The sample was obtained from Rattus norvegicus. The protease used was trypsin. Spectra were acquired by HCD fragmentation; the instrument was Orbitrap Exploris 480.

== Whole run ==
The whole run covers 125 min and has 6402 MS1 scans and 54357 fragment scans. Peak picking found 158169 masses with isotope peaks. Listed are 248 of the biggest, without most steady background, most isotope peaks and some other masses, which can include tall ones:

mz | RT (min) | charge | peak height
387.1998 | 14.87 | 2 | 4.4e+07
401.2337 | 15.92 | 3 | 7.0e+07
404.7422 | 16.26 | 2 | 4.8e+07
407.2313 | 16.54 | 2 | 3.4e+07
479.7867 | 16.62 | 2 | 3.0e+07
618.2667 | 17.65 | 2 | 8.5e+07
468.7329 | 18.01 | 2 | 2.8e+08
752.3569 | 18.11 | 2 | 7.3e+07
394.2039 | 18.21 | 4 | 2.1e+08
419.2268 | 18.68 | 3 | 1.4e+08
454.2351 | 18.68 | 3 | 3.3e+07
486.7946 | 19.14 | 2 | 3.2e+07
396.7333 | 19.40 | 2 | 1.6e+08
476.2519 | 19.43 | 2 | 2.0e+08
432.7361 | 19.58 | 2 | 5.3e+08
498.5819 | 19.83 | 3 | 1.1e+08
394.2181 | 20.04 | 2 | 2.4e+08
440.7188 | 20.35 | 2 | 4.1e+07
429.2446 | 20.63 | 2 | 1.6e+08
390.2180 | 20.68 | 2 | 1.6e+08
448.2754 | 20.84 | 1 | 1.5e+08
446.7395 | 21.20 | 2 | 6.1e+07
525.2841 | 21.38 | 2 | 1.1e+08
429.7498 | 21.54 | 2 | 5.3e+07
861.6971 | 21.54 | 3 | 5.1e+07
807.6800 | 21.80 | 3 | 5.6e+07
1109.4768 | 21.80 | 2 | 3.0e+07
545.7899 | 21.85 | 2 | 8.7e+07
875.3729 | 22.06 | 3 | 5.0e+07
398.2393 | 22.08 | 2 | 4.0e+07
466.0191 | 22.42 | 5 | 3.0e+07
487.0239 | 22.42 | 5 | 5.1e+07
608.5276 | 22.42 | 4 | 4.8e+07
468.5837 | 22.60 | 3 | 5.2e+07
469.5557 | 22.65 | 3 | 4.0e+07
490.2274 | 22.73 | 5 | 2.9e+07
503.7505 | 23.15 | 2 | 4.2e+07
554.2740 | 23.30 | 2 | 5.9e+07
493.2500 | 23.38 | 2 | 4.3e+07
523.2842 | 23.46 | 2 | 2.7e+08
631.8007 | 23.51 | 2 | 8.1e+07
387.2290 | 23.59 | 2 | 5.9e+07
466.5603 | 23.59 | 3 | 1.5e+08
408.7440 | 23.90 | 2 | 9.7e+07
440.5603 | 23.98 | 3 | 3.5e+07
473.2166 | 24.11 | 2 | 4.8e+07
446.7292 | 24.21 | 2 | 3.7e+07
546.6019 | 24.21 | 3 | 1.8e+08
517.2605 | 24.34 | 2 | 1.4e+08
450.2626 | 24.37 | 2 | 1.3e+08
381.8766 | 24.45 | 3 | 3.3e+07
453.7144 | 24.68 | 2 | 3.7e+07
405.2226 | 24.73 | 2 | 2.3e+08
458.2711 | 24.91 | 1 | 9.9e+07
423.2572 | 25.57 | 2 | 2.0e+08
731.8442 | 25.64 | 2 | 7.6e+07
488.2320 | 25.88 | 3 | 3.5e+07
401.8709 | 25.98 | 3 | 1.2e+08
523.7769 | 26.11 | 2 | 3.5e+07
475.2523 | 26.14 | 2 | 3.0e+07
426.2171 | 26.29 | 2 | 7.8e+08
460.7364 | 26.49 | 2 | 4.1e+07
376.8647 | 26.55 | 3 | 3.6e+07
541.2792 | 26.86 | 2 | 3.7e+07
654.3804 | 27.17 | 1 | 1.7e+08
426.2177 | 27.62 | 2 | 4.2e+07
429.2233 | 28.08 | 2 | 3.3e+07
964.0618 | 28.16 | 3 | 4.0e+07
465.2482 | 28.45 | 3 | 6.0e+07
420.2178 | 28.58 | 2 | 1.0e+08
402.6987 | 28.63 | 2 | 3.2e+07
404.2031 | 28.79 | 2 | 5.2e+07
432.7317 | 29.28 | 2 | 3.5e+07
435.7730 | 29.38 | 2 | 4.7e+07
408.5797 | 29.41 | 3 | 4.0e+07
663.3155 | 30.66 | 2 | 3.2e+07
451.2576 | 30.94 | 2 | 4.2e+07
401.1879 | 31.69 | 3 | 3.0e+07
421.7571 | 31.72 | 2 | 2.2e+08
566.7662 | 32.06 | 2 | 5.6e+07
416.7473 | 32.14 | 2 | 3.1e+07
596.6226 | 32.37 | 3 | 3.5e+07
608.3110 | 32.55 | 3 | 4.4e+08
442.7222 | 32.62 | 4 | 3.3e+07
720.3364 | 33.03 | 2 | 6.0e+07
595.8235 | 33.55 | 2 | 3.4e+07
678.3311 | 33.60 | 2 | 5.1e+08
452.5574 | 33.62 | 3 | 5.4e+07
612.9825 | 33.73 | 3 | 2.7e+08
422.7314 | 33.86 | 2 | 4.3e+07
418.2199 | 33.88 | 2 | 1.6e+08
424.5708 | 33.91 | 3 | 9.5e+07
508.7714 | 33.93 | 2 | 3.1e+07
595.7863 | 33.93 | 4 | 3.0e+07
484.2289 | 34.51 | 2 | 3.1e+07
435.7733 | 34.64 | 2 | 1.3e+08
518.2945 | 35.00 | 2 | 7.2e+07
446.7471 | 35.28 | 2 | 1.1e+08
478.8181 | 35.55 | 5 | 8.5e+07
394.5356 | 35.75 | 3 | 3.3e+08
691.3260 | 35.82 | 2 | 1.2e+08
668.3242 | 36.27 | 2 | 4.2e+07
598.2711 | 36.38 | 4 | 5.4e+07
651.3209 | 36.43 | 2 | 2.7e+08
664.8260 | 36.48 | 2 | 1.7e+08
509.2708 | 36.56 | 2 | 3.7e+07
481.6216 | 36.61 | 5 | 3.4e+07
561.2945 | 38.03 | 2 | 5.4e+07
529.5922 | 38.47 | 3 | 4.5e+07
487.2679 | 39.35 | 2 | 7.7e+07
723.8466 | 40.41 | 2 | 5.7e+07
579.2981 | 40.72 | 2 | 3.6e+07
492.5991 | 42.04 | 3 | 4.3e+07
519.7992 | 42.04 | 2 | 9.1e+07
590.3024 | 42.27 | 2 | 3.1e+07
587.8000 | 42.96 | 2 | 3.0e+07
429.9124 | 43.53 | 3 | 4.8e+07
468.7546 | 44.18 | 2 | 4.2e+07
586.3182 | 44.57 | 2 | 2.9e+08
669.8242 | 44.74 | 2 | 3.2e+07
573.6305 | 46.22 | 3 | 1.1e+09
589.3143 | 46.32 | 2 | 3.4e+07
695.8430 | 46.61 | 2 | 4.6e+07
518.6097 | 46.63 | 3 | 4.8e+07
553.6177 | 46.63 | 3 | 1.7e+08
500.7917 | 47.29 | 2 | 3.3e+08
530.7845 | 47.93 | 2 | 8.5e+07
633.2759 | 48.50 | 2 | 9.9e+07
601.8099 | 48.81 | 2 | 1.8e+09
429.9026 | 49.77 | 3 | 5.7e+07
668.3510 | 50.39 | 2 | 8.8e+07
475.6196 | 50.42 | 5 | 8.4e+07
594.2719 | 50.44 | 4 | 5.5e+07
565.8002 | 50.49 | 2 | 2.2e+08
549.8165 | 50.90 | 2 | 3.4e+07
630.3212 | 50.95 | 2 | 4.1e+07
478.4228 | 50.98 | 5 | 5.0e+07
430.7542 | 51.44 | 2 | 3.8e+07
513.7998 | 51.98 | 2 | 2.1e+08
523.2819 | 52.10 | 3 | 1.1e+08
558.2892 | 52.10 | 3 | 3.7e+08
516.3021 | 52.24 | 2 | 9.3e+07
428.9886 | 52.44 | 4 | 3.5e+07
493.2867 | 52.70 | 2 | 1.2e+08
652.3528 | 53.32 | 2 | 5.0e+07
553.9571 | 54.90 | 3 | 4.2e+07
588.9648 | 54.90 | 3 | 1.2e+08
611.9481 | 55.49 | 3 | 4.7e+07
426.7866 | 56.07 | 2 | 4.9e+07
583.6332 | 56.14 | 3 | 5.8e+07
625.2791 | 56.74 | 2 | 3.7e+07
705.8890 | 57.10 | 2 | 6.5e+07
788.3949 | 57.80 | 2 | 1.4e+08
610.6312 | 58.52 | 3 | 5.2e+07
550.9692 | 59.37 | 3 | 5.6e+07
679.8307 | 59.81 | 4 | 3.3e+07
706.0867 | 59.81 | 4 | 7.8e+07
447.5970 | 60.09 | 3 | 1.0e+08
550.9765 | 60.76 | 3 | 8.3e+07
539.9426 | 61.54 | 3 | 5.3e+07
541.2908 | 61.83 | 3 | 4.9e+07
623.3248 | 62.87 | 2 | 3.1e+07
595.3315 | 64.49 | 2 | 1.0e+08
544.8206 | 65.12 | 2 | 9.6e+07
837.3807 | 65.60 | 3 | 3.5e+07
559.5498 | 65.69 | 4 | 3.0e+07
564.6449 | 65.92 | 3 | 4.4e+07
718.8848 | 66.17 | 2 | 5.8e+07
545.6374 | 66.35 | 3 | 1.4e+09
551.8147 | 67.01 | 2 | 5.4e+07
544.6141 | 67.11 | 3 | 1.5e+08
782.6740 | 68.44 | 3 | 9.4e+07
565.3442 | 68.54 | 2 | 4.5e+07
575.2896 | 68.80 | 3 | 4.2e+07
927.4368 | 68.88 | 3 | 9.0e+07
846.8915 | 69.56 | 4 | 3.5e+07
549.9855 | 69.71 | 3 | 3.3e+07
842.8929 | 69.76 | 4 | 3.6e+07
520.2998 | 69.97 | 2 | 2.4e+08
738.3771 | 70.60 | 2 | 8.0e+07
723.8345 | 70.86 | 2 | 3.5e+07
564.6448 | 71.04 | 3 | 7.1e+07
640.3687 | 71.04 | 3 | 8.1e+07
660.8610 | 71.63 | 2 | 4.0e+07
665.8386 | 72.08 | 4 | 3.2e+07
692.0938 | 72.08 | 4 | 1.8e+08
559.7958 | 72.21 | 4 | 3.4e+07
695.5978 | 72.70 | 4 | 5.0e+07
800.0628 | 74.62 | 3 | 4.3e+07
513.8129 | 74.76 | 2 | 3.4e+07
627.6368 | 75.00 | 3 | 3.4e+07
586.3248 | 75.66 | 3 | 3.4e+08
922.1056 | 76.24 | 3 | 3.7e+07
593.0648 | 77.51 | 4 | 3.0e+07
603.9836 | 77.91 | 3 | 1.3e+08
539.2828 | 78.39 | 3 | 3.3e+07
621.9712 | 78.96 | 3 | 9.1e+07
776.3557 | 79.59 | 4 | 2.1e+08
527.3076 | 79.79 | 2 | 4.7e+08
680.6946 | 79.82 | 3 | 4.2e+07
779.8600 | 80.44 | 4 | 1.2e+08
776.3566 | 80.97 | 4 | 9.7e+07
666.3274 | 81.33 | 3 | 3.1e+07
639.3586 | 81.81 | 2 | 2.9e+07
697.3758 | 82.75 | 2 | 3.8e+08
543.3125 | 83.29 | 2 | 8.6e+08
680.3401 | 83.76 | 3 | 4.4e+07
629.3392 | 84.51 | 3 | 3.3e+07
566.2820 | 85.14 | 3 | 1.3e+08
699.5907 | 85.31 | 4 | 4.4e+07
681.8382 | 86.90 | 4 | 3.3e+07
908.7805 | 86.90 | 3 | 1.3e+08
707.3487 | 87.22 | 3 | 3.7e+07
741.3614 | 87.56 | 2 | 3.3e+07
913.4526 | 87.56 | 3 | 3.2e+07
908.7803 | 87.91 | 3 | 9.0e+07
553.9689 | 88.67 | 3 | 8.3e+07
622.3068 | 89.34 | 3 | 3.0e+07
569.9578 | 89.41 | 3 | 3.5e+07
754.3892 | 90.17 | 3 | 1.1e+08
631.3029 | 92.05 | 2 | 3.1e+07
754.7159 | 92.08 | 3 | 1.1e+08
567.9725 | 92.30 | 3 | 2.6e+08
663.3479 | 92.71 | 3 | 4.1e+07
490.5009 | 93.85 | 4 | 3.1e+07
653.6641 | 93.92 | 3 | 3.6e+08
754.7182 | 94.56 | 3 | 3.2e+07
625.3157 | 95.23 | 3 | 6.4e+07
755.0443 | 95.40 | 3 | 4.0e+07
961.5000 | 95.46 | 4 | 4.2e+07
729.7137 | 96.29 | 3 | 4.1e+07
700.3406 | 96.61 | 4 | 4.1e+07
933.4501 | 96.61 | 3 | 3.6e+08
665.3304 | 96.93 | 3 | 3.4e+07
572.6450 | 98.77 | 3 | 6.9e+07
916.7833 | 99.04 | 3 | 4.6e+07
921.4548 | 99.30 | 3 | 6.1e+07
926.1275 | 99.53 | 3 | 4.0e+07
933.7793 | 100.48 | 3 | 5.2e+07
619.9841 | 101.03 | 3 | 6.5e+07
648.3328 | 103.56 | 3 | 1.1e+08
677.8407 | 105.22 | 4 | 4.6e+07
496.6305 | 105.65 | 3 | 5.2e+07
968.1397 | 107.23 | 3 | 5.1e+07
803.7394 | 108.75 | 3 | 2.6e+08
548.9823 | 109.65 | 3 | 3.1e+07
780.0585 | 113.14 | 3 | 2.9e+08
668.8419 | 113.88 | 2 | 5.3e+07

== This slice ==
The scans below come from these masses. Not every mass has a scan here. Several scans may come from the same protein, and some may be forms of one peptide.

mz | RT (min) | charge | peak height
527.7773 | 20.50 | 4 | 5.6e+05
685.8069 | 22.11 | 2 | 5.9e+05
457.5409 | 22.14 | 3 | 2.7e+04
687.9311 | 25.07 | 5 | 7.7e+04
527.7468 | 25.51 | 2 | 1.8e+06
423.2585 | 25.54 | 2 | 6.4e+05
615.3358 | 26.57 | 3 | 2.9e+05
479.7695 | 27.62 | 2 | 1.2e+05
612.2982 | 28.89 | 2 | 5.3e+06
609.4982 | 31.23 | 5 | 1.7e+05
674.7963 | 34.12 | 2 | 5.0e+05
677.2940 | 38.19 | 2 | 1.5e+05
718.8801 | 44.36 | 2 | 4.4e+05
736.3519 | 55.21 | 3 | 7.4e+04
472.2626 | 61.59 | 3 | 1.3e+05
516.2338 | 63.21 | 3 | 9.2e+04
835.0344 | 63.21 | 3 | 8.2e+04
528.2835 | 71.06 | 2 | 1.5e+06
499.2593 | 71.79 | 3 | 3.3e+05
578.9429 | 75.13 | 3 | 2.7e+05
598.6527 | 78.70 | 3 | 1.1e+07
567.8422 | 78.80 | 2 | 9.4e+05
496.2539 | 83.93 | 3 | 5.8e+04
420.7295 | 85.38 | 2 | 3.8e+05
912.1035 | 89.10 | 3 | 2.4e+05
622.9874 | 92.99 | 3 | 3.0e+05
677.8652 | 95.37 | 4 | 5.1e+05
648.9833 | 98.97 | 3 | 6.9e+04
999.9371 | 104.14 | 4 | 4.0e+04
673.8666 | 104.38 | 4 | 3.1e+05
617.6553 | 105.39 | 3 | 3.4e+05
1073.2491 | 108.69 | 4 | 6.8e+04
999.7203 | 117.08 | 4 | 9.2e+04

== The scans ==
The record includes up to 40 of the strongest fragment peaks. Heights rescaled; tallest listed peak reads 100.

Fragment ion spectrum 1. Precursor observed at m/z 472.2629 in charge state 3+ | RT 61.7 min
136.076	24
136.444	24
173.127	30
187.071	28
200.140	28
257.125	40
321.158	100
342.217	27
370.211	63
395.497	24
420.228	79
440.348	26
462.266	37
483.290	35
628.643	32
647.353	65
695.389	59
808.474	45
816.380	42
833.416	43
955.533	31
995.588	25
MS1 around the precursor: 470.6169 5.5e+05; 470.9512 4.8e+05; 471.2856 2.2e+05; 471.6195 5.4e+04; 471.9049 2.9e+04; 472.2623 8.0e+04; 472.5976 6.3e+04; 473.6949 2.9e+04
Peak labels: 321.158: y_2 +C(pam)K, 420.228: y_3 +V, 647.353: y_5 +NL, 833.416: y_7 +GE, 257.125: b_3 +AAN, 370.211: b_4 +I, 483.290: b_5 +L, 816.380: y_7-NH3, 187.071: internal GE
Match: AANILVGENLVC(pam)K
Certainty: 75%
Next best: something unlisted (confidence 25%)
From: Proto-oncogene tyrosine-protein kinase Src (Src, Q9WUD9) (or a close relative), if the peptide is right

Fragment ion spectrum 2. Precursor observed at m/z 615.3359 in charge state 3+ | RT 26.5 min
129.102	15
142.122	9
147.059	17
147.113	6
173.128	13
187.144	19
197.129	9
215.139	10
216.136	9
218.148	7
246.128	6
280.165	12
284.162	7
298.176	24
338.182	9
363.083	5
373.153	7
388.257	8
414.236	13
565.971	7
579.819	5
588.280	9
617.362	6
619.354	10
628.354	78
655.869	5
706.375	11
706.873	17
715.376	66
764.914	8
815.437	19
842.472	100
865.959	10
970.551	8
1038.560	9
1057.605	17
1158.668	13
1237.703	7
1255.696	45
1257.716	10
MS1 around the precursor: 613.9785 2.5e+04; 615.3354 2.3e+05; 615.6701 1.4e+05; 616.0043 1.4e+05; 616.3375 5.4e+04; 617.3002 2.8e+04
Peak labels: 147.113: y_1 +K, 218.148: y_2 +A, 388.257: y_4 +GL, 617.362: y_6 +TQ, 842.472: y_8 +PQ, 970.551: y_9 +K, 1057.605: y_10 +S, 1158.668: y_11 +T, 579.819: y_11^2+, 1255.696: y_12 +P, 628.354: y_12^2+, 715.376: y_13^2+ +C(pam), 764.914: y_14^2+ +V, 815.437: y_15^2+ +T, 865.959: y_16^2+ +T, 215.139: b_2 +LT, 129.102: y_1-H2O, 1237.703: y_12-H2O, 619.354: y_12-H2O^2+, 706.375: y_13-H2O^2+, 706.873: y_13-NH3^2+, 197.129: b_2-H2O, 298.176: b_3-H2O, 187.144: a_2, 216.136: internal SK, 373.153: internal C(pam)PT, 414.236: internal PTSK
Match: LTTVC(pam)PTSKPQTQGLAK
Certainty: 90%
From: Proto-oncogene tyrosine-protein kinase Src (Src, Q9WUD9)

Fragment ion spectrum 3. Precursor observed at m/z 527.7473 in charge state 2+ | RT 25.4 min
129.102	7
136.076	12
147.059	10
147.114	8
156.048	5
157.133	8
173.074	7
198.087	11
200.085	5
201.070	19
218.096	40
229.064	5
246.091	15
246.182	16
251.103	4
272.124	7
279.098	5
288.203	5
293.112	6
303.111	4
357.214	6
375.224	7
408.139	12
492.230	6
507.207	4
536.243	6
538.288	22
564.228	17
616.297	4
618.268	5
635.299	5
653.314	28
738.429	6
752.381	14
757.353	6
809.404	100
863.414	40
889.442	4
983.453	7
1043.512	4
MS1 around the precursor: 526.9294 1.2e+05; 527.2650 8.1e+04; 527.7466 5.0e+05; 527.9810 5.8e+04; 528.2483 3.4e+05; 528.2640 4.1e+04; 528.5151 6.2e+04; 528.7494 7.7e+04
Peak labels: 147.114: y_1 +K, 246.182: y_2 +V, 375.224: y_3 +E, 538.288: y_4 +Y, 653.314: y_5 +D, 752.381: y_6 +V, 809.404: y_7 +G, 983.453: y_8 +C(pam), 492.230: y_8^2+, 246.091: b_2 +AC(pam), 303.111: b_3 +G, 129.102: y_1-H2O, 357.214: y_3-H2O, 635.299: y_5-H2O, 218.096: a_2, 251.103: internal DY-CO, 272.124: internal GVD, 279.098: internal DY, 293.112: internal YE, 408.139: internal DYE, 507.207: internal VDYE, 136.076: imm Y
Match: AC(pam)GVDYEVK
Certainty: 90%
From: Beta-arrestin-1 (Arrb1, P29066)

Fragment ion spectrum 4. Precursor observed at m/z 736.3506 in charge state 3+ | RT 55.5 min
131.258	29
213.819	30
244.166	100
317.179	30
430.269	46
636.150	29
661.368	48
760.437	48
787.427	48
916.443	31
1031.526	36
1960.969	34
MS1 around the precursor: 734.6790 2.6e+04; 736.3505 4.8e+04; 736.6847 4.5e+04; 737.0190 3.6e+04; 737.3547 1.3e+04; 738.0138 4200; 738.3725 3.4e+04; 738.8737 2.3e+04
Peak labels: 244.166: y_2 +PK, 430.269: y_4 +SV, 787.427: y_7 +DEI, 661.368: b_6, 760.437: b_7 +V
Match: KVTFQGVGDEDDEDEISVPK
Certainty: 90%
From: CD2 antigen cytoplasmic tail-binding protein 2 (Cd2bp2, F7FJA7)

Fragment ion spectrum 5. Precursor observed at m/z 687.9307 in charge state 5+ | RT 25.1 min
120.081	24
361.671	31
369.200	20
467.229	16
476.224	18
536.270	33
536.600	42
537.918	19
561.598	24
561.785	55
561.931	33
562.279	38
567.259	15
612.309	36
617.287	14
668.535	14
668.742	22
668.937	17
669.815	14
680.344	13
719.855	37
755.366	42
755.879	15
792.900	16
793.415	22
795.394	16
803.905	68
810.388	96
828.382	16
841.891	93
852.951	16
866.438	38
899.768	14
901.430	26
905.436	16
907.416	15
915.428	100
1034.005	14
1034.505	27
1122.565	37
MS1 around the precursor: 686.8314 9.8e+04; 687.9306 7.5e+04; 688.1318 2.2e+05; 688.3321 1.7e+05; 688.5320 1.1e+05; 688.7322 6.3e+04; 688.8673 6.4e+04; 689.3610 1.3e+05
Peak labels: 369.200: y_3 +GHR, 810.388: y_8, 1122.565: y_11 +PSK, 561.785: y_11^2+, 612.309: y_12^2+ +T, 719.855: y_14^2+ +SQ, 803.905: y_16^2+ +PA, 536.270: y_16^3+, 1034.005: y_22^2+, 905.436: y_28^3+, 361.671: b_5^2+, 567.259: b_9^2+, 476.224: b_12^3+ +VHG, 537.918: b_15^3+ +AGG, 841.891: b_16^2+ +A, 561.598: b_16^3+, 915.428: b_17^2+ +F, 795.394: y_16-NH3^2+, 792.900: b_16-H3PO4^2+, 866.438: b_17-H3PO4^2+, 120.081: imm F, 536.600: y_16^3+ iso1, 561.931: b_16^3+ iso1, 1034.505: y_22^2+ iso1
Match: RRS(ph)LEPAENVHGAGGAFPASQTPSKPASADGHR
Certainty: 80%
Next best: something unlisted (confidence 20%)
From: Proto-oncogene tyrosine-protein kinase Src (Src, Q9WUD9), if the peptide is right

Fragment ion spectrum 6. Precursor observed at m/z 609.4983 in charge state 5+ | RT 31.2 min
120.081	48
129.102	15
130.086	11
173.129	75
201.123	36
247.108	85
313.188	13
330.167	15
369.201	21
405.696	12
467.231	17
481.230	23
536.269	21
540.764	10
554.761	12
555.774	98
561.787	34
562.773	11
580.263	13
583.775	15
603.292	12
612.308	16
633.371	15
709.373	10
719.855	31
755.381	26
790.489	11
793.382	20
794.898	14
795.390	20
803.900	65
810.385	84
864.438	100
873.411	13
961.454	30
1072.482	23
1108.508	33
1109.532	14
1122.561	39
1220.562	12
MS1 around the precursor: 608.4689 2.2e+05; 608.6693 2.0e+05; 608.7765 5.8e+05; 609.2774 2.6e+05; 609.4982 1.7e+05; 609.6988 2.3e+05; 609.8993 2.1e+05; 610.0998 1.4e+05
Peak labels: 369.201: y_3 +GHR, 810.385: y_8, 405.696: y_8^2+, 1122.561: y_11 +PSK, 561.787: y_11^2+, 612.308: y_12^2+ +T, 719.855: y_14^2+ +SQ, 755.381: y_15^2+ +A, 803.900: y_16^2+ +P, 536.269: y_16^3+, 201.123: b_2 +SL, 330.167: b_3 +E, 961.454: b_20^2+, 794.898: y_16-H2O^2+, 795.390: y_16-NH3^2+, 173.129: a_2, 313.188: internal PSK, 120.081: imm F
Match: SLEPAENVHGAGGAFPASQTPSKPASADGHR
Certainty: 90%
From: Proto-oncogene tyrosine-protein kinase Src (Src, Q9WUD9)

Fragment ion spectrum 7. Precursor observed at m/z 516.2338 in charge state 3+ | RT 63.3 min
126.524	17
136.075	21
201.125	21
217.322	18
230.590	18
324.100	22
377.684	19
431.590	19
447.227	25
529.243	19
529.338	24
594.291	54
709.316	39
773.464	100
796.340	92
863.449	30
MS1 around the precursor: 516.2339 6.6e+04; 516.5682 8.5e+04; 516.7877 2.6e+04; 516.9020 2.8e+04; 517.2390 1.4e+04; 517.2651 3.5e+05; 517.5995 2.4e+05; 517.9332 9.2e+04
Peak labels: 447.227: y_4, 594.291: y_5 +F, 709.316: y_6 +D, 796.340: y_7 +S, 201.125: y_2-NH3, 324.100: internal YC(cam), 136.075: imm Y
Match: GAYC(cam)LSVSDFDNAK
Certainty: 90%
From: Proto-oncogene tyrosine-protein kinase Src (Src, Q9WUD9)

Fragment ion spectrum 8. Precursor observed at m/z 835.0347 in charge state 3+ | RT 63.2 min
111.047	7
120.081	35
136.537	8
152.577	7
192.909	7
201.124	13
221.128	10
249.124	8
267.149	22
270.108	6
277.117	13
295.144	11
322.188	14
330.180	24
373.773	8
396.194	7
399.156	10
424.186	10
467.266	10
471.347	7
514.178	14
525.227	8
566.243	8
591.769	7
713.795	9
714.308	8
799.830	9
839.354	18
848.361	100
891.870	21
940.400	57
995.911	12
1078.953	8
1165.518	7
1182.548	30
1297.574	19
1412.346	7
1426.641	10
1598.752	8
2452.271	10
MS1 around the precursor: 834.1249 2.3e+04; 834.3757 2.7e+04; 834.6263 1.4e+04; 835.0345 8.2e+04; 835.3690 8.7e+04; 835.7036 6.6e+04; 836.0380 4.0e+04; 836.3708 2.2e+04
Peak labels: 322.188: y_2 +FR, 1182.548: y_10, 591.769: y_10^2+, 1297.574: y_11 +N(deam), 713.795: y_12^2+ +E, 799.830: y_14^2+ +GD, 848.361: y_15^2+ +P, 891.870: y_16^2+ +S, 940.400: y_17^2+ +P, 201.124: b_2 +VT, 1165.518: y_10-NH3, 839.354: y_15-H2O^2+, 995.911: y_18-H2O^2+, 330.180: b_3-H2O, 221.128: internal TF-CO, 249.124: internal TF, 267.149: internal FF-CO, 270.108: internal PGD, 277.117: internal FE, 295.144: internal FF, 396.194: internal TFF, 424.186: internal FFE, 514.178: internal PGDEN(deam), 120.081: imm F
Match: VTFFEPSPGDEN(deam)GTSNKEDEFR
Certainty: 90%
From: Double-stranded RNA-binding protein Staufen homolog 1 (Stau1, Q66HP4)

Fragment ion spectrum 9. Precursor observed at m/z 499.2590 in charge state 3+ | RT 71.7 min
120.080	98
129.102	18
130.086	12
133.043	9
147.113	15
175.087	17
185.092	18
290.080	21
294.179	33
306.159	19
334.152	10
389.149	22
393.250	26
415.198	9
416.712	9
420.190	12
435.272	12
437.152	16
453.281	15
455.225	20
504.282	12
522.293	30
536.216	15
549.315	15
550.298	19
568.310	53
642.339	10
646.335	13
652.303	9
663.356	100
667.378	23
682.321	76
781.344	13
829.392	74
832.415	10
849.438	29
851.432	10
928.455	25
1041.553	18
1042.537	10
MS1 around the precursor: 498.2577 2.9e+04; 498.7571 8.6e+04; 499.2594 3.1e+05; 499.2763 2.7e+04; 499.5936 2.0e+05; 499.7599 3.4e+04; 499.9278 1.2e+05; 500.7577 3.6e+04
Peak labels: 147.113: y_1 +K, 294.179: y_2 +F, 393.250: y_3 +V, 522.293: y_4 +E, 682.321: y_5 +C(cam), 829.392: y_6 +F, 415.198: y_6^2+, 928.455: y_7 +V, 1041.553: y_8 +L, 642.339: y_10^2+ +NK, 455.225: b_4, 568.310: b_5 +L, 667.378: b_6 +V, 129.102: y_1-H2O, 130.086: y_1-NH3, 504.282: y_4-H2O, 550.298: b_5-H2O, 185.092: a_2, 290.080: internal C(cam)E, 389.149: internal C(cam)EV, 437.152: internal FC(cam)E, 453.281: internal PNKL, 536.216: internal VFC(cam)E, 120.080: imm F, 133.043: imm C(cam)
Match: DPNKLVFC(cam)EVFK
Certainty: 99%
From: Glutamine synthetase (Glul, P09606)

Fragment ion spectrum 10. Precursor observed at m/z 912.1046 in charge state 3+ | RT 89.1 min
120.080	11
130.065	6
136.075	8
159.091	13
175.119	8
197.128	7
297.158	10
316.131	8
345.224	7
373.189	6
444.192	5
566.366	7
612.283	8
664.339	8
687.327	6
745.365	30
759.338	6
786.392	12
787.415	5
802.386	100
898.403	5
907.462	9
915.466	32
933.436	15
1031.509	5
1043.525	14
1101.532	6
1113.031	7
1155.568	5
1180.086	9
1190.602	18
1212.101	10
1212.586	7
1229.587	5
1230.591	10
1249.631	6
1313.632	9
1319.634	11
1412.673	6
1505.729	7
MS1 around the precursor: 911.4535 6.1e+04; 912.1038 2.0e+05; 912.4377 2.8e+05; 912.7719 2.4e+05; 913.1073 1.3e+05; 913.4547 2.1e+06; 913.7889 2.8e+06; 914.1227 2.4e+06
Peak labels: 175.119: y_1 +R, 345.224: y_3 +GI, 745.365: y_6 +PC(pam)E, 373.189: y_6^2+, 802.386: y_7 +G, 915.466: y_8 +I, 1043.525: y_9 +Q, 1190.602: y_10 +F, 1319.634: y_11 +E, 1505.729: y_12 +W, 687.327: b_7, 786.392: b_8 +V, 933.436: b_9 +M(ox), 1101.532: b_11 +PA, 1229.587: b_12 +Q, 197.128: b_2-H2O, 297.158: internal PAQ, 316.131: internal WE, 444.192: internal M(ox)PAQ, 120.080: imm F, 159.091: imm W
Match: ITGTNAEVM(ox)PAQWEFQIGPC(pam)EGIR
Certainty: 70%
Next best: something unlisted (confidence 30%)
From: Glutamine synthetase (Glul, P09606), if the peptide is right

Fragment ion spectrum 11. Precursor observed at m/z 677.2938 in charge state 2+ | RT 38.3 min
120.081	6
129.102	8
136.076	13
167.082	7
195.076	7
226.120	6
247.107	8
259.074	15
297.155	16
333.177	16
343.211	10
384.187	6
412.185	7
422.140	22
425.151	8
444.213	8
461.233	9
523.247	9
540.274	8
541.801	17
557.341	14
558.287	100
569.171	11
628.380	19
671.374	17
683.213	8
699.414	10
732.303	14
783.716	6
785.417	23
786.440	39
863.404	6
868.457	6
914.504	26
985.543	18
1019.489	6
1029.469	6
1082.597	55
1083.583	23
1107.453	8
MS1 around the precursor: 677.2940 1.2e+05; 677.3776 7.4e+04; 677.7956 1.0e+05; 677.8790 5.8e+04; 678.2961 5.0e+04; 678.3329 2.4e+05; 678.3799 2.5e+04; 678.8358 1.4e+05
Peak labels: 333.177: y_3 +GEK, 461.233: y_4 +Q, 558.287: y_5 +P, 671.374: y_6 +L, 785.417: y_7 +N, 259.074: b_2 +(pyro)-QM(ox), 422.140: b_3 +Y, 569.171: b_4 +M(ox), 683.213: b_5 +N, 129.102: y_1-H2O, 444.213: y_4-NH3, 540.274: y_5-H2O, 868.457: y_8-CH4SO, 195.076: b_2-CH4SO, 732.303: b_6-CH4SO, 226.120: internal PQ, 412.185: internal PQGE, 425.151: internal YM(ox)N, 136.076: imm Y
Match: (pyro)-QM(ox)YM(ox)NLPQGEK
Certainty: 99%
From: Glutamine synthetase (Glul, P09606)
Looks chimeric with: SALPAQSAATLPAR (2+, m/z 677.38): 343.211: y_3, 557.341: y_5, 628.380: y_6, 699.414: y_7, 914.504: y_9, 985.543: y_10, 1082.597: y_11

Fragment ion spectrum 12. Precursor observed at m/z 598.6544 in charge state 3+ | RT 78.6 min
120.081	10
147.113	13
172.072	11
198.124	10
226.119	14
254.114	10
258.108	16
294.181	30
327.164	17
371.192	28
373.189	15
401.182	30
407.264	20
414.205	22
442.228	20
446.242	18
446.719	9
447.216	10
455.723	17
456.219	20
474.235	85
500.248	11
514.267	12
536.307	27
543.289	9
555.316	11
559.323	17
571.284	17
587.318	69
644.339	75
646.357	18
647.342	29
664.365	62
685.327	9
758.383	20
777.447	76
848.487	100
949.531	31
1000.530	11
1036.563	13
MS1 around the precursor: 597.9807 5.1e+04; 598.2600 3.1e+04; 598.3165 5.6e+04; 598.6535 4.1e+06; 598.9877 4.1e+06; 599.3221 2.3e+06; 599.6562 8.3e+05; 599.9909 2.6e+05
Peak labels: none
Match: no confident match

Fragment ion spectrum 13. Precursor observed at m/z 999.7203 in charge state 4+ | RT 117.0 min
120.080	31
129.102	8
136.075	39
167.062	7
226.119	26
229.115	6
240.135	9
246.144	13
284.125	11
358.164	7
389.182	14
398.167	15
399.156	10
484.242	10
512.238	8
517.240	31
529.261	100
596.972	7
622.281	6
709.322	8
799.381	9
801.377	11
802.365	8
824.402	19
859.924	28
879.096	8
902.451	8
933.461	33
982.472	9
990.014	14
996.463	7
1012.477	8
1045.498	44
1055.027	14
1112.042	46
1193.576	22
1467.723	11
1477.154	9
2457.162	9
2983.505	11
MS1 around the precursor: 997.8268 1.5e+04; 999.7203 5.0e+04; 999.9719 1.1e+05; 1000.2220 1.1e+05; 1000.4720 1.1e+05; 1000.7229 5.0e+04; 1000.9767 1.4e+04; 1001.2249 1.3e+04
Peak labels: 246.144: y_2 +NL, 529.261: y_5 +PGE, 1045.498: y_9, 484.242: b_4, 824.402: b_13^2+, 859.924: b_14^2+ +A, 933.461: b_15^2+ +F, 990.014: b_16^2+ +L, 1112.042: b_18^2+ +ED, 1193.576: b_19^2+ +Y, 229.115: y_2-NH3, 358.164: y_3-NH3, 512.238: y_5-NH3, 802.365: y_7-H2O, 240.135: b_2-H2O, 226.119: internal PQ, 284.125: internal PGE, 389.182: internal PQY, 398.167: internal PGEN, 517.240: internal PQYQ, 120.080: imm F, 136.075: imm Y
Match: KEPEERPTFEYLQAFLEDYFTSTEPQYQPGENL
Certainty: 90%
From: Proto-oncogene tyrosine-protein kinase Src (Src, Q9WUD9)

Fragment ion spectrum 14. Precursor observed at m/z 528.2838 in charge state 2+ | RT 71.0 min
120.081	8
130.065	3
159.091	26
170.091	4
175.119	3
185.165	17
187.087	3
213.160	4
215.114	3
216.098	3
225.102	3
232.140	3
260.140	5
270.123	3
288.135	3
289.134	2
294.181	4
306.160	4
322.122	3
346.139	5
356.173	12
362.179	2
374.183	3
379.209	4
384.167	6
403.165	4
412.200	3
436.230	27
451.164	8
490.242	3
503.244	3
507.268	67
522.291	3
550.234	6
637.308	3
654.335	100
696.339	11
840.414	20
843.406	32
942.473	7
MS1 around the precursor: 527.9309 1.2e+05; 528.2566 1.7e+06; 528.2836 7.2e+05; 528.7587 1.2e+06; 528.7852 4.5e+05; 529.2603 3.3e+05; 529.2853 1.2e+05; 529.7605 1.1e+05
Peak labels: 294.181: y_2 +FK, 522.291: y_4 +EV, 696.339: y_5 +C(pam), 843.406: y_6 +F, 942.473: y_7 +V, 213.160: b_2 +LV, 185.165: a_2, 120.081: imm F
Match: LVFC(pam)EVFK
Certainty: 90%
From: Glutamine synthetase (Glul, P09606)

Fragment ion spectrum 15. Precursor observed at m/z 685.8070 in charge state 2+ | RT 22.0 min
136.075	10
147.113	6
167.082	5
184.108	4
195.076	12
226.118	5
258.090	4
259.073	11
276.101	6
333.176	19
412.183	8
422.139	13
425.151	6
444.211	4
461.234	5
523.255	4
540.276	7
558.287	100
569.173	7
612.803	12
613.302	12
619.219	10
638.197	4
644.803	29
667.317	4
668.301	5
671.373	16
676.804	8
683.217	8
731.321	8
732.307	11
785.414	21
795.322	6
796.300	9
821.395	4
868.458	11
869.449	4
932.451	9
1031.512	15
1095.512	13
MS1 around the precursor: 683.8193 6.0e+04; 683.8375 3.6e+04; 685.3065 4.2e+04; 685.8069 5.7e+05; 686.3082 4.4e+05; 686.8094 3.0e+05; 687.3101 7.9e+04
Compared with scan 11, the neutral mass is about 17.03 Da heavier. The peaks in common include that scan's y_3, y_4, y_5, y_6 and y_7. Shifted by that mass: that scan's b_2 to 276.101.
Peak labels: 147.113: y_1 +K, 333.176: y_3 +GE, 461.234: y_4 +Q, 558.287: y_5 +P, 671.373: y_6 +L, 785.414: y_7 +N, 932.451: y_8 +M(ox), 1095.512: y_9 +Y, 276.101: b_2 +QM(ox), 444.211: y_4-NH3, 540.276: y_5-H2O, 1031.512: y_9-CH4SO, 258.090: b_2-H2O, 259.073: b_2-NH3, 422.139: b_3-NH3, 569.173: b_4-NH3, 683.217: b_5-NH3, 795.322: b_6-H2O, 796.300: b_6-NH3, 676.804: p-H2O^2+, 226.118: internal PQ, 412.183: internal PQGE, 425.151: internal YM(ox)N, 136.075: imm Y
Match: QM(ox)YM(ox)NLPQGEK
Certainty: 99%
From: Glutamine synthetase (Glul, P09606)

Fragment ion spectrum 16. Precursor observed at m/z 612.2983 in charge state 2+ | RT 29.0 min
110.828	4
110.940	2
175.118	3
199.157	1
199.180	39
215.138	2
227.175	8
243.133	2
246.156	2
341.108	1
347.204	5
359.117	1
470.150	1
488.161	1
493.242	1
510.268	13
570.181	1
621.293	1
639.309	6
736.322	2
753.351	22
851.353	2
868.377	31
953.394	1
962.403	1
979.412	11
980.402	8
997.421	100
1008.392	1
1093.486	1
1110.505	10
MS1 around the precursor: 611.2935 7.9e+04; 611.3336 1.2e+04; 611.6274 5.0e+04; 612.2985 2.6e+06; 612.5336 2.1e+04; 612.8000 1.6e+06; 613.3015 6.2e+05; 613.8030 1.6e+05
Peak labels: 175.118: y_1 +R, 246.156: y_2 +A, 347.204: y_3 +T, 510.268: y_4 +Y, 639.309: y_5 +E, 753.351: y_6 +N, 868.377: y_7 +D, 997.421: y_8 +E, 1110.505: y_9 +I, 227.175: b_2 +LI, 493.242: y_4-NH3, 621.293: y_5-H2O, 736.322: y_6-NH3, 851.353: y_7-NH3, 979.412: y_8-H2O, 980.402: y_8-NH3, 1093.486: y_9-NH3, 199.180: a_2, 215.138: internal IE-CO, 243.133: internal IE, 341.108: internal EDN-H2O, 359.117: internal EDN, 488.161: internal EDNE
Match: LIEDNEYTAR
Certainty: 85%
Next best: IIEDNEYTAR (confidence 10%)
The I/L forms fit the peaks equally well.
From: Proto-oncogene tyrosine-protein kinase Src (Src, Q9WUD9) (or a close relative)

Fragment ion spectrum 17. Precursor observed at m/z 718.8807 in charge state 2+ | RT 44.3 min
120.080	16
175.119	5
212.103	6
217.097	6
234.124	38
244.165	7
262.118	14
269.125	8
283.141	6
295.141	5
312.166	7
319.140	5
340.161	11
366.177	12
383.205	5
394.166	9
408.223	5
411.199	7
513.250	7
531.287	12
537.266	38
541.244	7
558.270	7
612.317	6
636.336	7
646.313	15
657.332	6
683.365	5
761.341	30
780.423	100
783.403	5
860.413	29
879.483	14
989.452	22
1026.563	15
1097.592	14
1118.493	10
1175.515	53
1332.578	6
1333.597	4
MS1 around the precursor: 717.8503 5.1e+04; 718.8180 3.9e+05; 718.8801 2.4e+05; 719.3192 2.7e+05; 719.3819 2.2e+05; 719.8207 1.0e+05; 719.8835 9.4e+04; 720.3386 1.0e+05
Peak labels: 244.165: y_2 +PK, 683.365: y_7, 780.423: y_8 +P, 879.483: y_9 +V, 1026.563: y_10 +F, 1097.592: y_11 +A, 269.125: b_3 +GPN, 340.161: b_4 +A, 411.199: b_5 +A, 558.270: b_6 +F, 657.332: b_7 +V, 394.166: b_5-NH3, 541.244: b_6-NH3, 312.166: a_4, 383.205: a_5, 283.141: internal PNA, 408.223: internal PPAAA, 537.266: internal PPAAAE, 120.080: imm F
Match: GPNAAFVPPAAAEPK
Certainty: 99%
From: Proto-oncogene tyrosine-protein kinase Src (Src, Q9WUD9)
Looks chimeric with: NFGEEVDDENLR (2+, m/z 718.82): 175.119: y_1, 262.118: b_2, 319.140: b_3, 531.287: y_4, 646.313: y_5, 761.341: y_6, 860.413: y_7, 989.452: y_8, 1118.493: y_9, 1175.515: y_10

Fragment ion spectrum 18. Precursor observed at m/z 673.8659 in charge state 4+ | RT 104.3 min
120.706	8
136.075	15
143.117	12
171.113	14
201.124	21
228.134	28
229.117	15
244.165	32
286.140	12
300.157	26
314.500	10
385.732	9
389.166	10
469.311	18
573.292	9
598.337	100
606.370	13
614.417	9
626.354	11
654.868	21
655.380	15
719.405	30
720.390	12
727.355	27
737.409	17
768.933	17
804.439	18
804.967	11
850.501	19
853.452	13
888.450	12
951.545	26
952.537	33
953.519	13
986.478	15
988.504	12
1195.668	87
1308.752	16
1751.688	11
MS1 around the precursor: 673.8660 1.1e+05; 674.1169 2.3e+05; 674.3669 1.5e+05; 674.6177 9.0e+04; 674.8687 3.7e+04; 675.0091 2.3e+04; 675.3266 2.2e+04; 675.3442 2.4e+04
Peak labels: 244.165: y_2 +PK, 469.311: y_4 +PK, 606.370: y_5 +H, 737.409: y_6 +M, 850.501: y_7 +L, 951.545: y_8 +T, 1195.668: y_10 +PF, 598.337: y_10^2+, 1308.752: y_11 +L, 654.868: y_11^2+, 719.405: y_12^2+ +E, 768.933: y_13^2+ +V, 804.439: y_14^2+ +A, 228.134: b_3 +GGL, 626.354: b_7, 986.478: b_11, 720.390: y_6-NH3, 853.452: b_10-H2O, 143.117: internal GL-CO, 171.113: internal GL, 201.124: internal DL-CO, 229.117: internal DL, 286.140: internal LGD, 300.157: internal DLA, 389.166: internal SSDV, 727.355: internal PFTLMH
Match: GGLLGDLASSDVAVELPFTLMHPKPK
Certainty: 99%
From: Beta-arrestin-1 (Arrb1, P29066)

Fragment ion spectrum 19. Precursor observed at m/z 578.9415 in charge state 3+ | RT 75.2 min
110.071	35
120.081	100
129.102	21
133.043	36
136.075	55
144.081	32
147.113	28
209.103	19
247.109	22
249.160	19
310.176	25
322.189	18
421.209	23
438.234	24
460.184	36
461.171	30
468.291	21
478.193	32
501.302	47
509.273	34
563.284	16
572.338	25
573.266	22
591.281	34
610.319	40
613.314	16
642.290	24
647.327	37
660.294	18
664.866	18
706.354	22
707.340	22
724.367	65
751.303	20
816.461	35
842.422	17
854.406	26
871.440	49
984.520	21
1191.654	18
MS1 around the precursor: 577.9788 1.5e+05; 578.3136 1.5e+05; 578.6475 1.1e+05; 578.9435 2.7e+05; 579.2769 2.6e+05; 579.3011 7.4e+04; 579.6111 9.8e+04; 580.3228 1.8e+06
Peak labels: 147.113: y_1 +K, 310.176: y_2 +Y, 438.234: y_3 +Q, 509.273: y_4 +A, 610.319: y_5 +T, 724.367: y_6 +N, 871.440: y_7 +F, 984.520: y_8 +L, 478.193: b_4, 591.281: b_5 +I, 751.303: b_6 +C(cam), 129.102: y_1-H2O, 421.209: y_3-NH3, 706.354: y_6-H2O, 707.340: y_6-NH3, 854.406: y_7-NH3, 460.184: b_4-H2O, 461.171: b_4-NH3, 563.284: a_5, 573.266: p-NH3^3+, 120.081: imm F, 133.043: imm C(cam), 136.075: imm Y
Match: QYADIC(cam)LFNTAQYK
Certainty: 99%
From: Beta-arrestin-1 (Arrb1, P29066)

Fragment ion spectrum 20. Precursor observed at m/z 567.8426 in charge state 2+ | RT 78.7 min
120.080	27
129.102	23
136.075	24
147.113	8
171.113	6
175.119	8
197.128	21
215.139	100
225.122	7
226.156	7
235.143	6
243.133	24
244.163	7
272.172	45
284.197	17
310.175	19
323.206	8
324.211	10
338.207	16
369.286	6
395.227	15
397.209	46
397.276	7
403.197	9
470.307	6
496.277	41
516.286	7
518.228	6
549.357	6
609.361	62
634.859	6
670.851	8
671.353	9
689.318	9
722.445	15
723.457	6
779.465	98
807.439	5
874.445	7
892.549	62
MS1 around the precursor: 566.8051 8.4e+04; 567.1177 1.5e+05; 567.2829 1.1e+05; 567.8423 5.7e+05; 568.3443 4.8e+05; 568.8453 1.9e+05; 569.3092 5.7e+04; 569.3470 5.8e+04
Peak labels: 147.113: y_1 +K, 310.175: y_2 +Y, 397.209: y_3 +S, 496.277: y_4 +V, 609.361: y_5 +I, 722.445: y_6 +I, 779.465: y_7 +G, 892.549: y_8 +L, 243.133: b_2 +EI, 129.102: y_1-H2O, 225.122: b_2-H2O, 338.207: b_3-H2O, 395.227: b_4-H2O, 215.139: a_2, 171.113: internal LG, 284.197: internal ILG, 136.075: imm Y
Match: EILGIIVSYK
Certainty: 85%
Next best: ELLGILVSYK (confidence 10%)
The I/L forms fit the peaks equally well.
From: Beta-arrestin-1 (Arrb1, P29066) (or a close relative)

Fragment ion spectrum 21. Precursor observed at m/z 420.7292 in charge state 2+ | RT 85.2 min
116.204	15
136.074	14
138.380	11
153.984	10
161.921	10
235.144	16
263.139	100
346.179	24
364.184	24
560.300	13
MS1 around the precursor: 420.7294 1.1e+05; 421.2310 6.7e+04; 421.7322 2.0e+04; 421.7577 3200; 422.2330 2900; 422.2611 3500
Peak labels: none
Match: unassigned

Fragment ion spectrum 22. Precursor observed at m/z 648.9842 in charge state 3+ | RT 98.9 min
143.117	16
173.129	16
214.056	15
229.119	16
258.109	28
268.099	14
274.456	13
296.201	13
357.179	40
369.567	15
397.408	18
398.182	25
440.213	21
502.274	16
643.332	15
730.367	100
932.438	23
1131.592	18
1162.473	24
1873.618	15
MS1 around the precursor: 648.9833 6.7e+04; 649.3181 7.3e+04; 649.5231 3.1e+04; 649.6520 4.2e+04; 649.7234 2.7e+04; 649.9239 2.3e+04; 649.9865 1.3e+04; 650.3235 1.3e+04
Peak labels: 730.367: y_5, 932.438: y_7 +SD, 1162.473: y_9 +DD, 258.109: b_3 +AGE, 357.179: b_4 +V, 229.119: internal EV, 398.182: internal PNW
Match: AGEVITVLDDSDPNWWK
Certainty: 90%
From: RCG55706 (Stam, A0A0G2K9W6)

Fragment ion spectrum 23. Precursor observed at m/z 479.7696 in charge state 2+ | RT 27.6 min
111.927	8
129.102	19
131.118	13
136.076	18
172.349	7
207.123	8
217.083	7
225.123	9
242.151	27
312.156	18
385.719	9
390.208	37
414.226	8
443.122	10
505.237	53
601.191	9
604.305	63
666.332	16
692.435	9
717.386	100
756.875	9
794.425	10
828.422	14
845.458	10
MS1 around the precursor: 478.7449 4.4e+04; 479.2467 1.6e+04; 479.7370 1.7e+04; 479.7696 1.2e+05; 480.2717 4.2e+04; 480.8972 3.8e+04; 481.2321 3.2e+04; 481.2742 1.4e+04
Peak labels: 390.208: y_3 +NTR, 505.237: y_4 +N(deam), 604.305: y_5 +V, 717.386: y_6 +I, 845.458: y_7 +Q, 242.151: b_2 +LQ, 828.422: y_7-NH3, 414.226: y_7-H2O^2+, 225.123: b_2-NH3
Match: LQIVN(deam)NTR
Certainty: 95%
From: a variant or close relative of Proto-oncogene tyrosine-protein kinase Src (Src, Q9WUD9)

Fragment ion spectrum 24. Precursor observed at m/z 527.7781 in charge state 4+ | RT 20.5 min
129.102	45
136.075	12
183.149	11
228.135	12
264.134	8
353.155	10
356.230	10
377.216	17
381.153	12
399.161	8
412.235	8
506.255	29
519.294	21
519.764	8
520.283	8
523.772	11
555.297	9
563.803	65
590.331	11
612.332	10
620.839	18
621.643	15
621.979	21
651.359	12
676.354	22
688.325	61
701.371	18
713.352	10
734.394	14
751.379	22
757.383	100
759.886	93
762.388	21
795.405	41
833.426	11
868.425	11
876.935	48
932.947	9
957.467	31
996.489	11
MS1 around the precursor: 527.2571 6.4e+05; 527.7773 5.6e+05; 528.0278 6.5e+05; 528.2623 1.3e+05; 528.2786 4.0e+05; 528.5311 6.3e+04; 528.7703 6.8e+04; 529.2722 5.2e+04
Peak labels: 377.216: y_3 +TTR, 506.255: y_4 +E, 757.383: y_7 +PT(-h2o)A, 759.886: y_14^2+, 795.405: y_15^2+ +A, 876.935: y_16^2+ +Y, 356.230: b_3 +KVQ, 519.294: b_4 +Y, 590.331: b_5 +A, 563.803: b_10^2+, 612.332: b_11^2+ +P, 676.354: b_12^2+ +Q, 868.425: y_8-NH3, 751.379: y_14-NH3^2+, 555.297: b_10-NH3^2+, 228.135: internal VQ, 136.075: imm Y
Match: KVQYAPERPGPQPT(-h2o)AETTR
Certainty: 35%
Next best: something unlisted (confidence 65%)
From: Beta-arrestin-1 (Arrb1, P29066), if the peptide is right

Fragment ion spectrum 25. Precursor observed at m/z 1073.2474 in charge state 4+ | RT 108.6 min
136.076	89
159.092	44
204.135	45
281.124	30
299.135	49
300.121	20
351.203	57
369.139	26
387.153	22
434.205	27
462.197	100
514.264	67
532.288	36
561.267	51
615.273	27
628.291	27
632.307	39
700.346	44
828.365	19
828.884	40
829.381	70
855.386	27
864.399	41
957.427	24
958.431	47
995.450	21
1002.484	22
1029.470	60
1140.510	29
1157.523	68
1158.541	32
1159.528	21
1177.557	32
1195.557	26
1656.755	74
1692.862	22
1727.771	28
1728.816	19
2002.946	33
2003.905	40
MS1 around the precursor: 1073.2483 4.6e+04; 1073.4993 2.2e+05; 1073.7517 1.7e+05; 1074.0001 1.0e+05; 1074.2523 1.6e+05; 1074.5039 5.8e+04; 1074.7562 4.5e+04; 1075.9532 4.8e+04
Peak labels: 204.135: y_2 +GK, 351.203: y_3 +F, 514.264: y_4 +Y, 700.346: y_5 +W, 829.381: y_6 +E, 958.431: y_7 +E, 1029.470: y_8 +A, 1157.523: y_9 +Q, 1656.755: y_14, 828.884: y_14^2+, 1727.771: y_15 +A, 864.399: y_15^2+, 995.450: b_8, 1195.557: b_10 +SL, 2002.946: b_18, 1140.510: y_9-NH3, 1177.557: b_10-H2O, 855.386: b_16-NH3^2+, 281.124: internal PSN-H2O, 299.135: internal PSN, 300.121: internal PSD, 387.153: internal PSDS, 462.197: internal PSNY, 561.267: internal PSNYV, 628.291: internal PSDSIQ, 632.307: internal PSNYVA, 136.076: imm Y, 159.092: imm W
Match: EGDWWLAHSLSTGQTGYIPSNYVAPSDSIQAEEWYFGK
Certainty: 90%
From: Proto-oncogene tyrosine-protein kinase Src (Src, Q9WUD9)

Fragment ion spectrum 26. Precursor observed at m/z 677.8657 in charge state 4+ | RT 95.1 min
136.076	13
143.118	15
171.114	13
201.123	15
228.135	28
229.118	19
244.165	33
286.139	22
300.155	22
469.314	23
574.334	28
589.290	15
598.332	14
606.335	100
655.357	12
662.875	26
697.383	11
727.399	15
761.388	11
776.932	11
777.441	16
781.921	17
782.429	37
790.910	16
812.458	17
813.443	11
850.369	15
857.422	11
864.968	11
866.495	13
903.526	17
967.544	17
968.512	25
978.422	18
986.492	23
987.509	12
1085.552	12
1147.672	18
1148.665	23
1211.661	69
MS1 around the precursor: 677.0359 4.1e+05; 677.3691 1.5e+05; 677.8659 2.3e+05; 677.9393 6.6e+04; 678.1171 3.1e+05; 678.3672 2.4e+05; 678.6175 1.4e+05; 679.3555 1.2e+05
Against scan 18, the neutral mass is about 16.00 Da heavier. Shared peaks include that scan's b_3, b_11, y_2 and y_4. Moved by the same mass, divided by the ion's charge: scan 18's y_7 to 866.495, y_8 to 967.544, y_10 to 1211.661, y_10^2+ to 606.335, y_11^2+ to 662.875.
Peak labels: 244.165: y_2 +PK, 469.314: y_4 +PK, 866.495: y_7 +LM(ox)H, 967.544: y_8 +T, 1211.661: y_10 +PF, 606.335: y_10^2+, 662.875: y_11^2+ +L, 727.399: y_12^2+ +E, 776.932: y_13^2+ +V, 812.458: y_14^2+ +A, 228.135: b_3 +GGL, 697.383: b_8, 986.492: b_11 +SSD, 1085.552: b_12 +V, 1147.672: y_10-CH4SO, 574.334: y_10-CH4SO^2+, 143.118: internal GL-CO, 171.114: internal GL, 201.123: internal DL-CO, 229.118: internal DL, 286.139: internal LGD, 300.155: internal DLA
Match: GGLLGDLASSDVAVELPFTLM(ox)HPKPK
Certainty: 90%
From: Beta-arrestin-1 (Arrb1, P29066)

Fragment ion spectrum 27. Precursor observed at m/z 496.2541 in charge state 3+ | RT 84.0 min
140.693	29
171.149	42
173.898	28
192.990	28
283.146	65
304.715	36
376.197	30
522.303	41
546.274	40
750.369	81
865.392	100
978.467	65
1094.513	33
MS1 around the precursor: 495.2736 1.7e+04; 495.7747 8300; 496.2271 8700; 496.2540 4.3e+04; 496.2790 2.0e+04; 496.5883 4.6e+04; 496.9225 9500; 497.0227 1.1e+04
Peak labels: 546.274: y_4, 750.369: y_6 +GF, 865.392: y_7 +D, 978.467: y_8 +L, 171.149: a_2
Match: VVFYLDGFHFSR
Certainty: 90%
From: Phosphatidylinositol 3,4,5-trisphosphate-dependent Rac exchanger 1 protein (Prex1, A0A8I6GLR6)

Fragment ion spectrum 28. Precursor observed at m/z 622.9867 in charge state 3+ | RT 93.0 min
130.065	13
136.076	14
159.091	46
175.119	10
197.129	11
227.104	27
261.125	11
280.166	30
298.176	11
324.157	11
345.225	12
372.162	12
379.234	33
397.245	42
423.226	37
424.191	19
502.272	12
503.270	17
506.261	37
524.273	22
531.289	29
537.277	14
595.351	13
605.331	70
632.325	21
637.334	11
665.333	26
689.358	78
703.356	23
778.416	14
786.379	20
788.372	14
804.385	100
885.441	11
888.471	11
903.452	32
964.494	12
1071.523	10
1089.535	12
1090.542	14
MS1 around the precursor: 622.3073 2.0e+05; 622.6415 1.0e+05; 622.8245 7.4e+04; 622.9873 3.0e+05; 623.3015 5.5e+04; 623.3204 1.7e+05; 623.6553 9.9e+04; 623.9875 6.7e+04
Peak labels: 175.119: y_1 +R, 345.225: y_3 +GL, 531.289: y_5 +GE, 689.358: y_7 +GT, 804.385: y_8 +D, 903.452: y_9 +V, 1089.535: y_10 +W, 502.272: b_4, 665.333: b_5 +Y, 778.416: b_6 +I, 964.494: b_7 +W, 786.379: y_8-H2O, 885.441: y_9-H2O, 1071.523: y_10-H2O, 637.334: a_5, 261.125: internal LM(ox), 424.191: internal LM(ox)Y, 537.277: internal LM(ox)YI, 136.076: imm Y, 159.091: imm W, 1090.542: y_10 iso1
Match: IQLM(ox)YIWVDGTGEGLR
Certainty: 99%
From: Glutamine synthetase (Glul, P09606)

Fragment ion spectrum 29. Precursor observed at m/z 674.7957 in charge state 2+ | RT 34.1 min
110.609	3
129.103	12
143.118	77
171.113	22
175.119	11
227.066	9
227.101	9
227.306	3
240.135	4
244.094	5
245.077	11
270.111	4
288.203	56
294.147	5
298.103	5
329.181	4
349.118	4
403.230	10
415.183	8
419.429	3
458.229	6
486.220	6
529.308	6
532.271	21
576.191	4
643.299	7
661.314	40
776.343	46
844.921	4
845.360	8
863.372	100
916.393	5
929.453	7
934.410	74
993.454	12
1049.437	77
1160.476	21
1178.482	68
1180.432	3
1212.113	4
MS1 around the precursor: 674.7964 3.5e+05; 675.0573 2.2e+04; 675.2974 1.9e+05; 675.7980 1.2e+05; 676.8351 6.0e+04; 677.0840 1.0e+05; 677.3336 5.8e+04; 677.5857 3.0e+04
Peak labels: 175.119: y_1 +R, 288.203: y_2 +L, 403.230: y_3 +D, 532.271: y_4 +E, 661.314: y_5 +E, 776.343: y_6 +D, 863.372: y_7 +S, 934.410: y_8 +A, 1049.437: y_9 +D, 1178.482: y_10 +E, 171.113: b_2 +GI, 415.183: b_4 +ED, 486.220: b_5 +A, 643.299: y_5-H2O, 845.360: y_7-H2O, 916.393: y_8-H2O, 1160.476: y_10-H2O, 143.118: a_2, 227.066: internal ED-H2O, 245.077: internal ED
Match: GIEDASDEEDLR
Certainty: 99%
From: Protein kinase C and casein kinase substrate in neurons 3 (Pacsin3, A0A8I6AS02)

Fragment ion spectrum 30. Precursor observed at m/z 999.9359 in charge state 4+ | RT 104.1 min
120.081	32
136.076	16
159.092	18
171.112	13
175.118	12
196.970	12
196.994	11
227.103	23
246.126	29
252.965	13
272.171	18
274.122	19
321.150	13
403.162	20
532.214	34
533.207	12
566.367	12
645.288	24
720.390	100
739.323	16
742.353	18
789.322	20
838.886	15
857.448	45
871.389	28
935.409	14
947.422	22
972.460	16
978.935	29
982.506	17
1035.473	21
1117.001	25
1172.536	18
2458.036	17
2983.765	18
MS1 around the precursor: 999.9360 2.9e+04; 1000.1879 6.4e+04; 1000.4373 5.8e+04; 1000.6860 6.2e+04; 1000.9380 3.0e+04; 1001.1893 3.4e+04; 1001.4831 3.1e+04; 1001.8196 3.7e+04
Peak labels: 175.118: y_1 +R, 720.390: y_6, 857.448: y_7 +H, 935.409: y_16^2+, 978.935: y_17^2+ +S, 274.122: b_2 +C(pam)V, 403.162: b_3 +E, 532.214: b_4 +E, 645.288: b_5 +L, 742.353: b_6 +P, 871.389: b_7 +E, 246.126: a_2, 171.112: internal VA, 227.103: internal PE, 789.322: internal PEWNFD, 120.081: imm F, 136.076: imm Y, 159.092: imm W
Match: C(pam)VEELPEWNFDGSSTFQSEGSNSDM(ox)YLHPVAMFR
Certainty: 40%
Next best: something unlisted (confidence 60%)
From: Glutamine synthetase (Glul, P09606), if the peptide is right

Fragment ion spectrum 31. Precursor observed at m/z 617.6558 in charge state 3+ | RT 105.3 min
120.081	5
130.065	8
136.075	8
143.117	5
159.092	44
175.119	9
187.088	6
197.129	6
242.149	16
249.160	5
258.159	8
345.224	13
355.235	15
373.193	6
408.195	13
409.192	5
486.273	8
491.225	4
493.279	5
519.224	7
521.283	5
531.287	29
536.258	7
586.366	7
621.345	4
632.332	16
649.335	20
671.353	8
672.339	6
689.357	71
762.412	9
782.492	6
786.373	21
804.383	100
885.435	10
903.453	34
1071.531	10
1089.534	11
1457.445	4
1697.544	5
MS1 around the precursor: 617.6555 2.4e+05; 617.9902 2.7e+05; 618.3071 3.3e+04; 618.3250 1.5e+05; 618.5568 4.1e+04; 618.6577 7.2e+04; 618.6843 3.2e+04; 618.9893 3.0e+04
Relative to scan 28, this peptide measures about 15.99 Da lighter. Recurring here: scan 28's y_1, y_3, y_5, y_7, y_8, y_9 and y_10. Shifted by that mass: that scan's b_4 to 486.273, b_5 to 649.335, b_6 to 762.412.
Peak labels: 175.119: y_1 +R, 345.224: y_3 +GL, 531.287: y_5 +GE, 632.332: y_6 +T, 689.357: y_7 +G, 804.383: y_8 +D, 903.453: y_9 +V, 1089.534: y_10 +W, 242.149: b_2 +IQ, 355.235: b_3 +L, 486.273: b_4 +M, 649.335: b_5 +Y, 762.412: b_6 +I, 671.353: y_7-H2O, 786.373: y_8-H2O, 885.435: y_9-H2O, 1071.531: y_10-H2O, 536.258: y_10-H2O^2+, 621.345: a_5, 373.193: internal QLM, 408.195: internal LMY, 136.075: imm Y, 159.092: imm W
Match: IQLMYIWVDGTGEGLR
Certainty: 99%
From: Glutamine synthetase (Glul, P09606)

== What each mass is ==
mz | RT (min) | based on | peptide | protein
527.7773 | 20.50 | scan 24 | KVQYAPERPGPQPT(-h2o)AETTR (only a guess) | Arrb1, if the peptide is right
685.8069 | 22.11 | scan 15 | QM(ox)YM(ox)NLPQGEK | Glul
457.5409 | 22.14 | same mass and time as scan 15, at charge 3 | QM(ox)YM(ox)NLPQGEK | Glul
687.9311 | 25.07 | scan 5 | RRS(ph)LEPAENVHGAGGAFPASQTPSKPASADGHR (uncertain) | Src, if the peptide is right
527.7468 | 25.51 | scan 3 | AC(pam)GVDYEVK | Arrb1
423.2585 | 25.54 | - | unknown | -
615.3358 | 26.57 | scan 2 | LTTVC(pam)PTSKPQTQGLAK | Src
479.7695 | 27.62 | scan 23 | LQIVN(deam)NTR | a variant or close relative of Src
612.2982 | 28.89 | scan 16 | LIEDNEYTAR | Src (or a close relative)
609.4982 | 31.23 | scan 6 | SLEPAENVHGAGGAFPASQTPSKPASADGHR | Src
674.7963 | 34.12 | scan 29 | GIEDASDEEDLR | Pacsin3
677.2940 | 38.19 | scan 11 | (pyro)-QM(ox)YM(ox)NLPQGEK | Glul
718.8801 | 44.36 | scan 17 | GPNAAFVPPAAAEPK | Src
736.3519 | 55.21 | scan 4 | KVTFQGVGDEDDEDEISVPK | Cd2bp2
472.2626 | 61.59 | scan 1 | AANILVGENLVC(pam)K (uncertain) | Src (or a close relative), if the peptide is right
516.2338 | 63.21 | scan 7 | GAYC(cam)LSVSDFDNAK | Src
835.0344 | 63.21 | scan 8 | VTFFEPSPGDEN(deam)GTSNKEDEFR | Stau1
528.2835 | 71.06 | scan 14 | LVFC(pam)EVFK | Glul
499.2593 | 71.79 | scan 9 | DPNKLVFC(cam)EVFK | Glul
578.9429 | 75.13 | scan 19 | QYADIC(cam)LFNTAQYK | Arrb1
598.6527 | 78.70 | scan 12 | unknown | -
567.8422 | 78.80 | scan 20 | EILGIIVSYK | Arrb1 (or a close relative)
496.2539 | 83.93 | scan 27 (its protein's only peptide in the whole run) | VVFYLDGFHFSR | Prex1 (rests on one peptide)
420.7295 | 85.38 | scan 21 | unknown | -
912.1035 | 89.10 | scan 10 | ITGTNAEVM(ox)PAQWEFQIGPC(pam)EGIR (uncertain) | Glul, if the peptide is right
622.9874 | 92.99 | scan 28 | IQLM(ox)YIWVDGTGEGLR | Glul
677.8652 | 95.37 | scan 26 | GGLLGDLASSDVAVELPFTLM(ox)HPKPK | Arrb1
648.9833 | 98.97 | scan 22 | AGEVITVLDDSDPNWWK | Stam
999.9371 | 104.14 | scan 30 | C(pam)VEELPEWNFDGSSTFQSEGSNSDM(ox)YLHPVAMFR (only a guess) | Glul, if the peptide is right
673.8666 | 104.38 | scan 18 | GGLLGDLASSDVAVELPFTLMHPKPK | Arrb1
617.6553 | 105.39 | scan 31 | IQLMYIWVDGTGEGLR | Glul
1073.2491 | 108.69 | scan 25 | EGDWWLAHSLSTGQTGYIPSNYVAPSDSIQAEEWYFGK | Src
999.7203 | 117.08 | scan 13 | KEPEERPTFEYLQAFLEDYFTSTEPQYQPGENL | Src

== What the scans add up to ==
- Scans 2, 6, 7, 13, 16, 17, 23 and 25: 8 peptides of Proto-oncogene tyrosine-protein kinase Src (Src, Q9WUD9) or of its close relatives. Scans 1 and 5 may belong here too.
- Scans 3, 18, 19, 20 and 26: 4 peptides of Beta-arrestin-1 (Arrb1, P29066). These scans cover residues 139-147, 237-250, 313-322 and 332-357 of its 418 residues. 1 of the peptides could also come from a close relative. Scan 24 may belong here too.
- Scans 9, 11, 14, 15, 28 and 31: 4 peptides of Glutamine synthetase (Glul, P09606). These scans cover residues 15-41 and 92-103 of its 373 residues. Scans 10 and 30 may belong here too.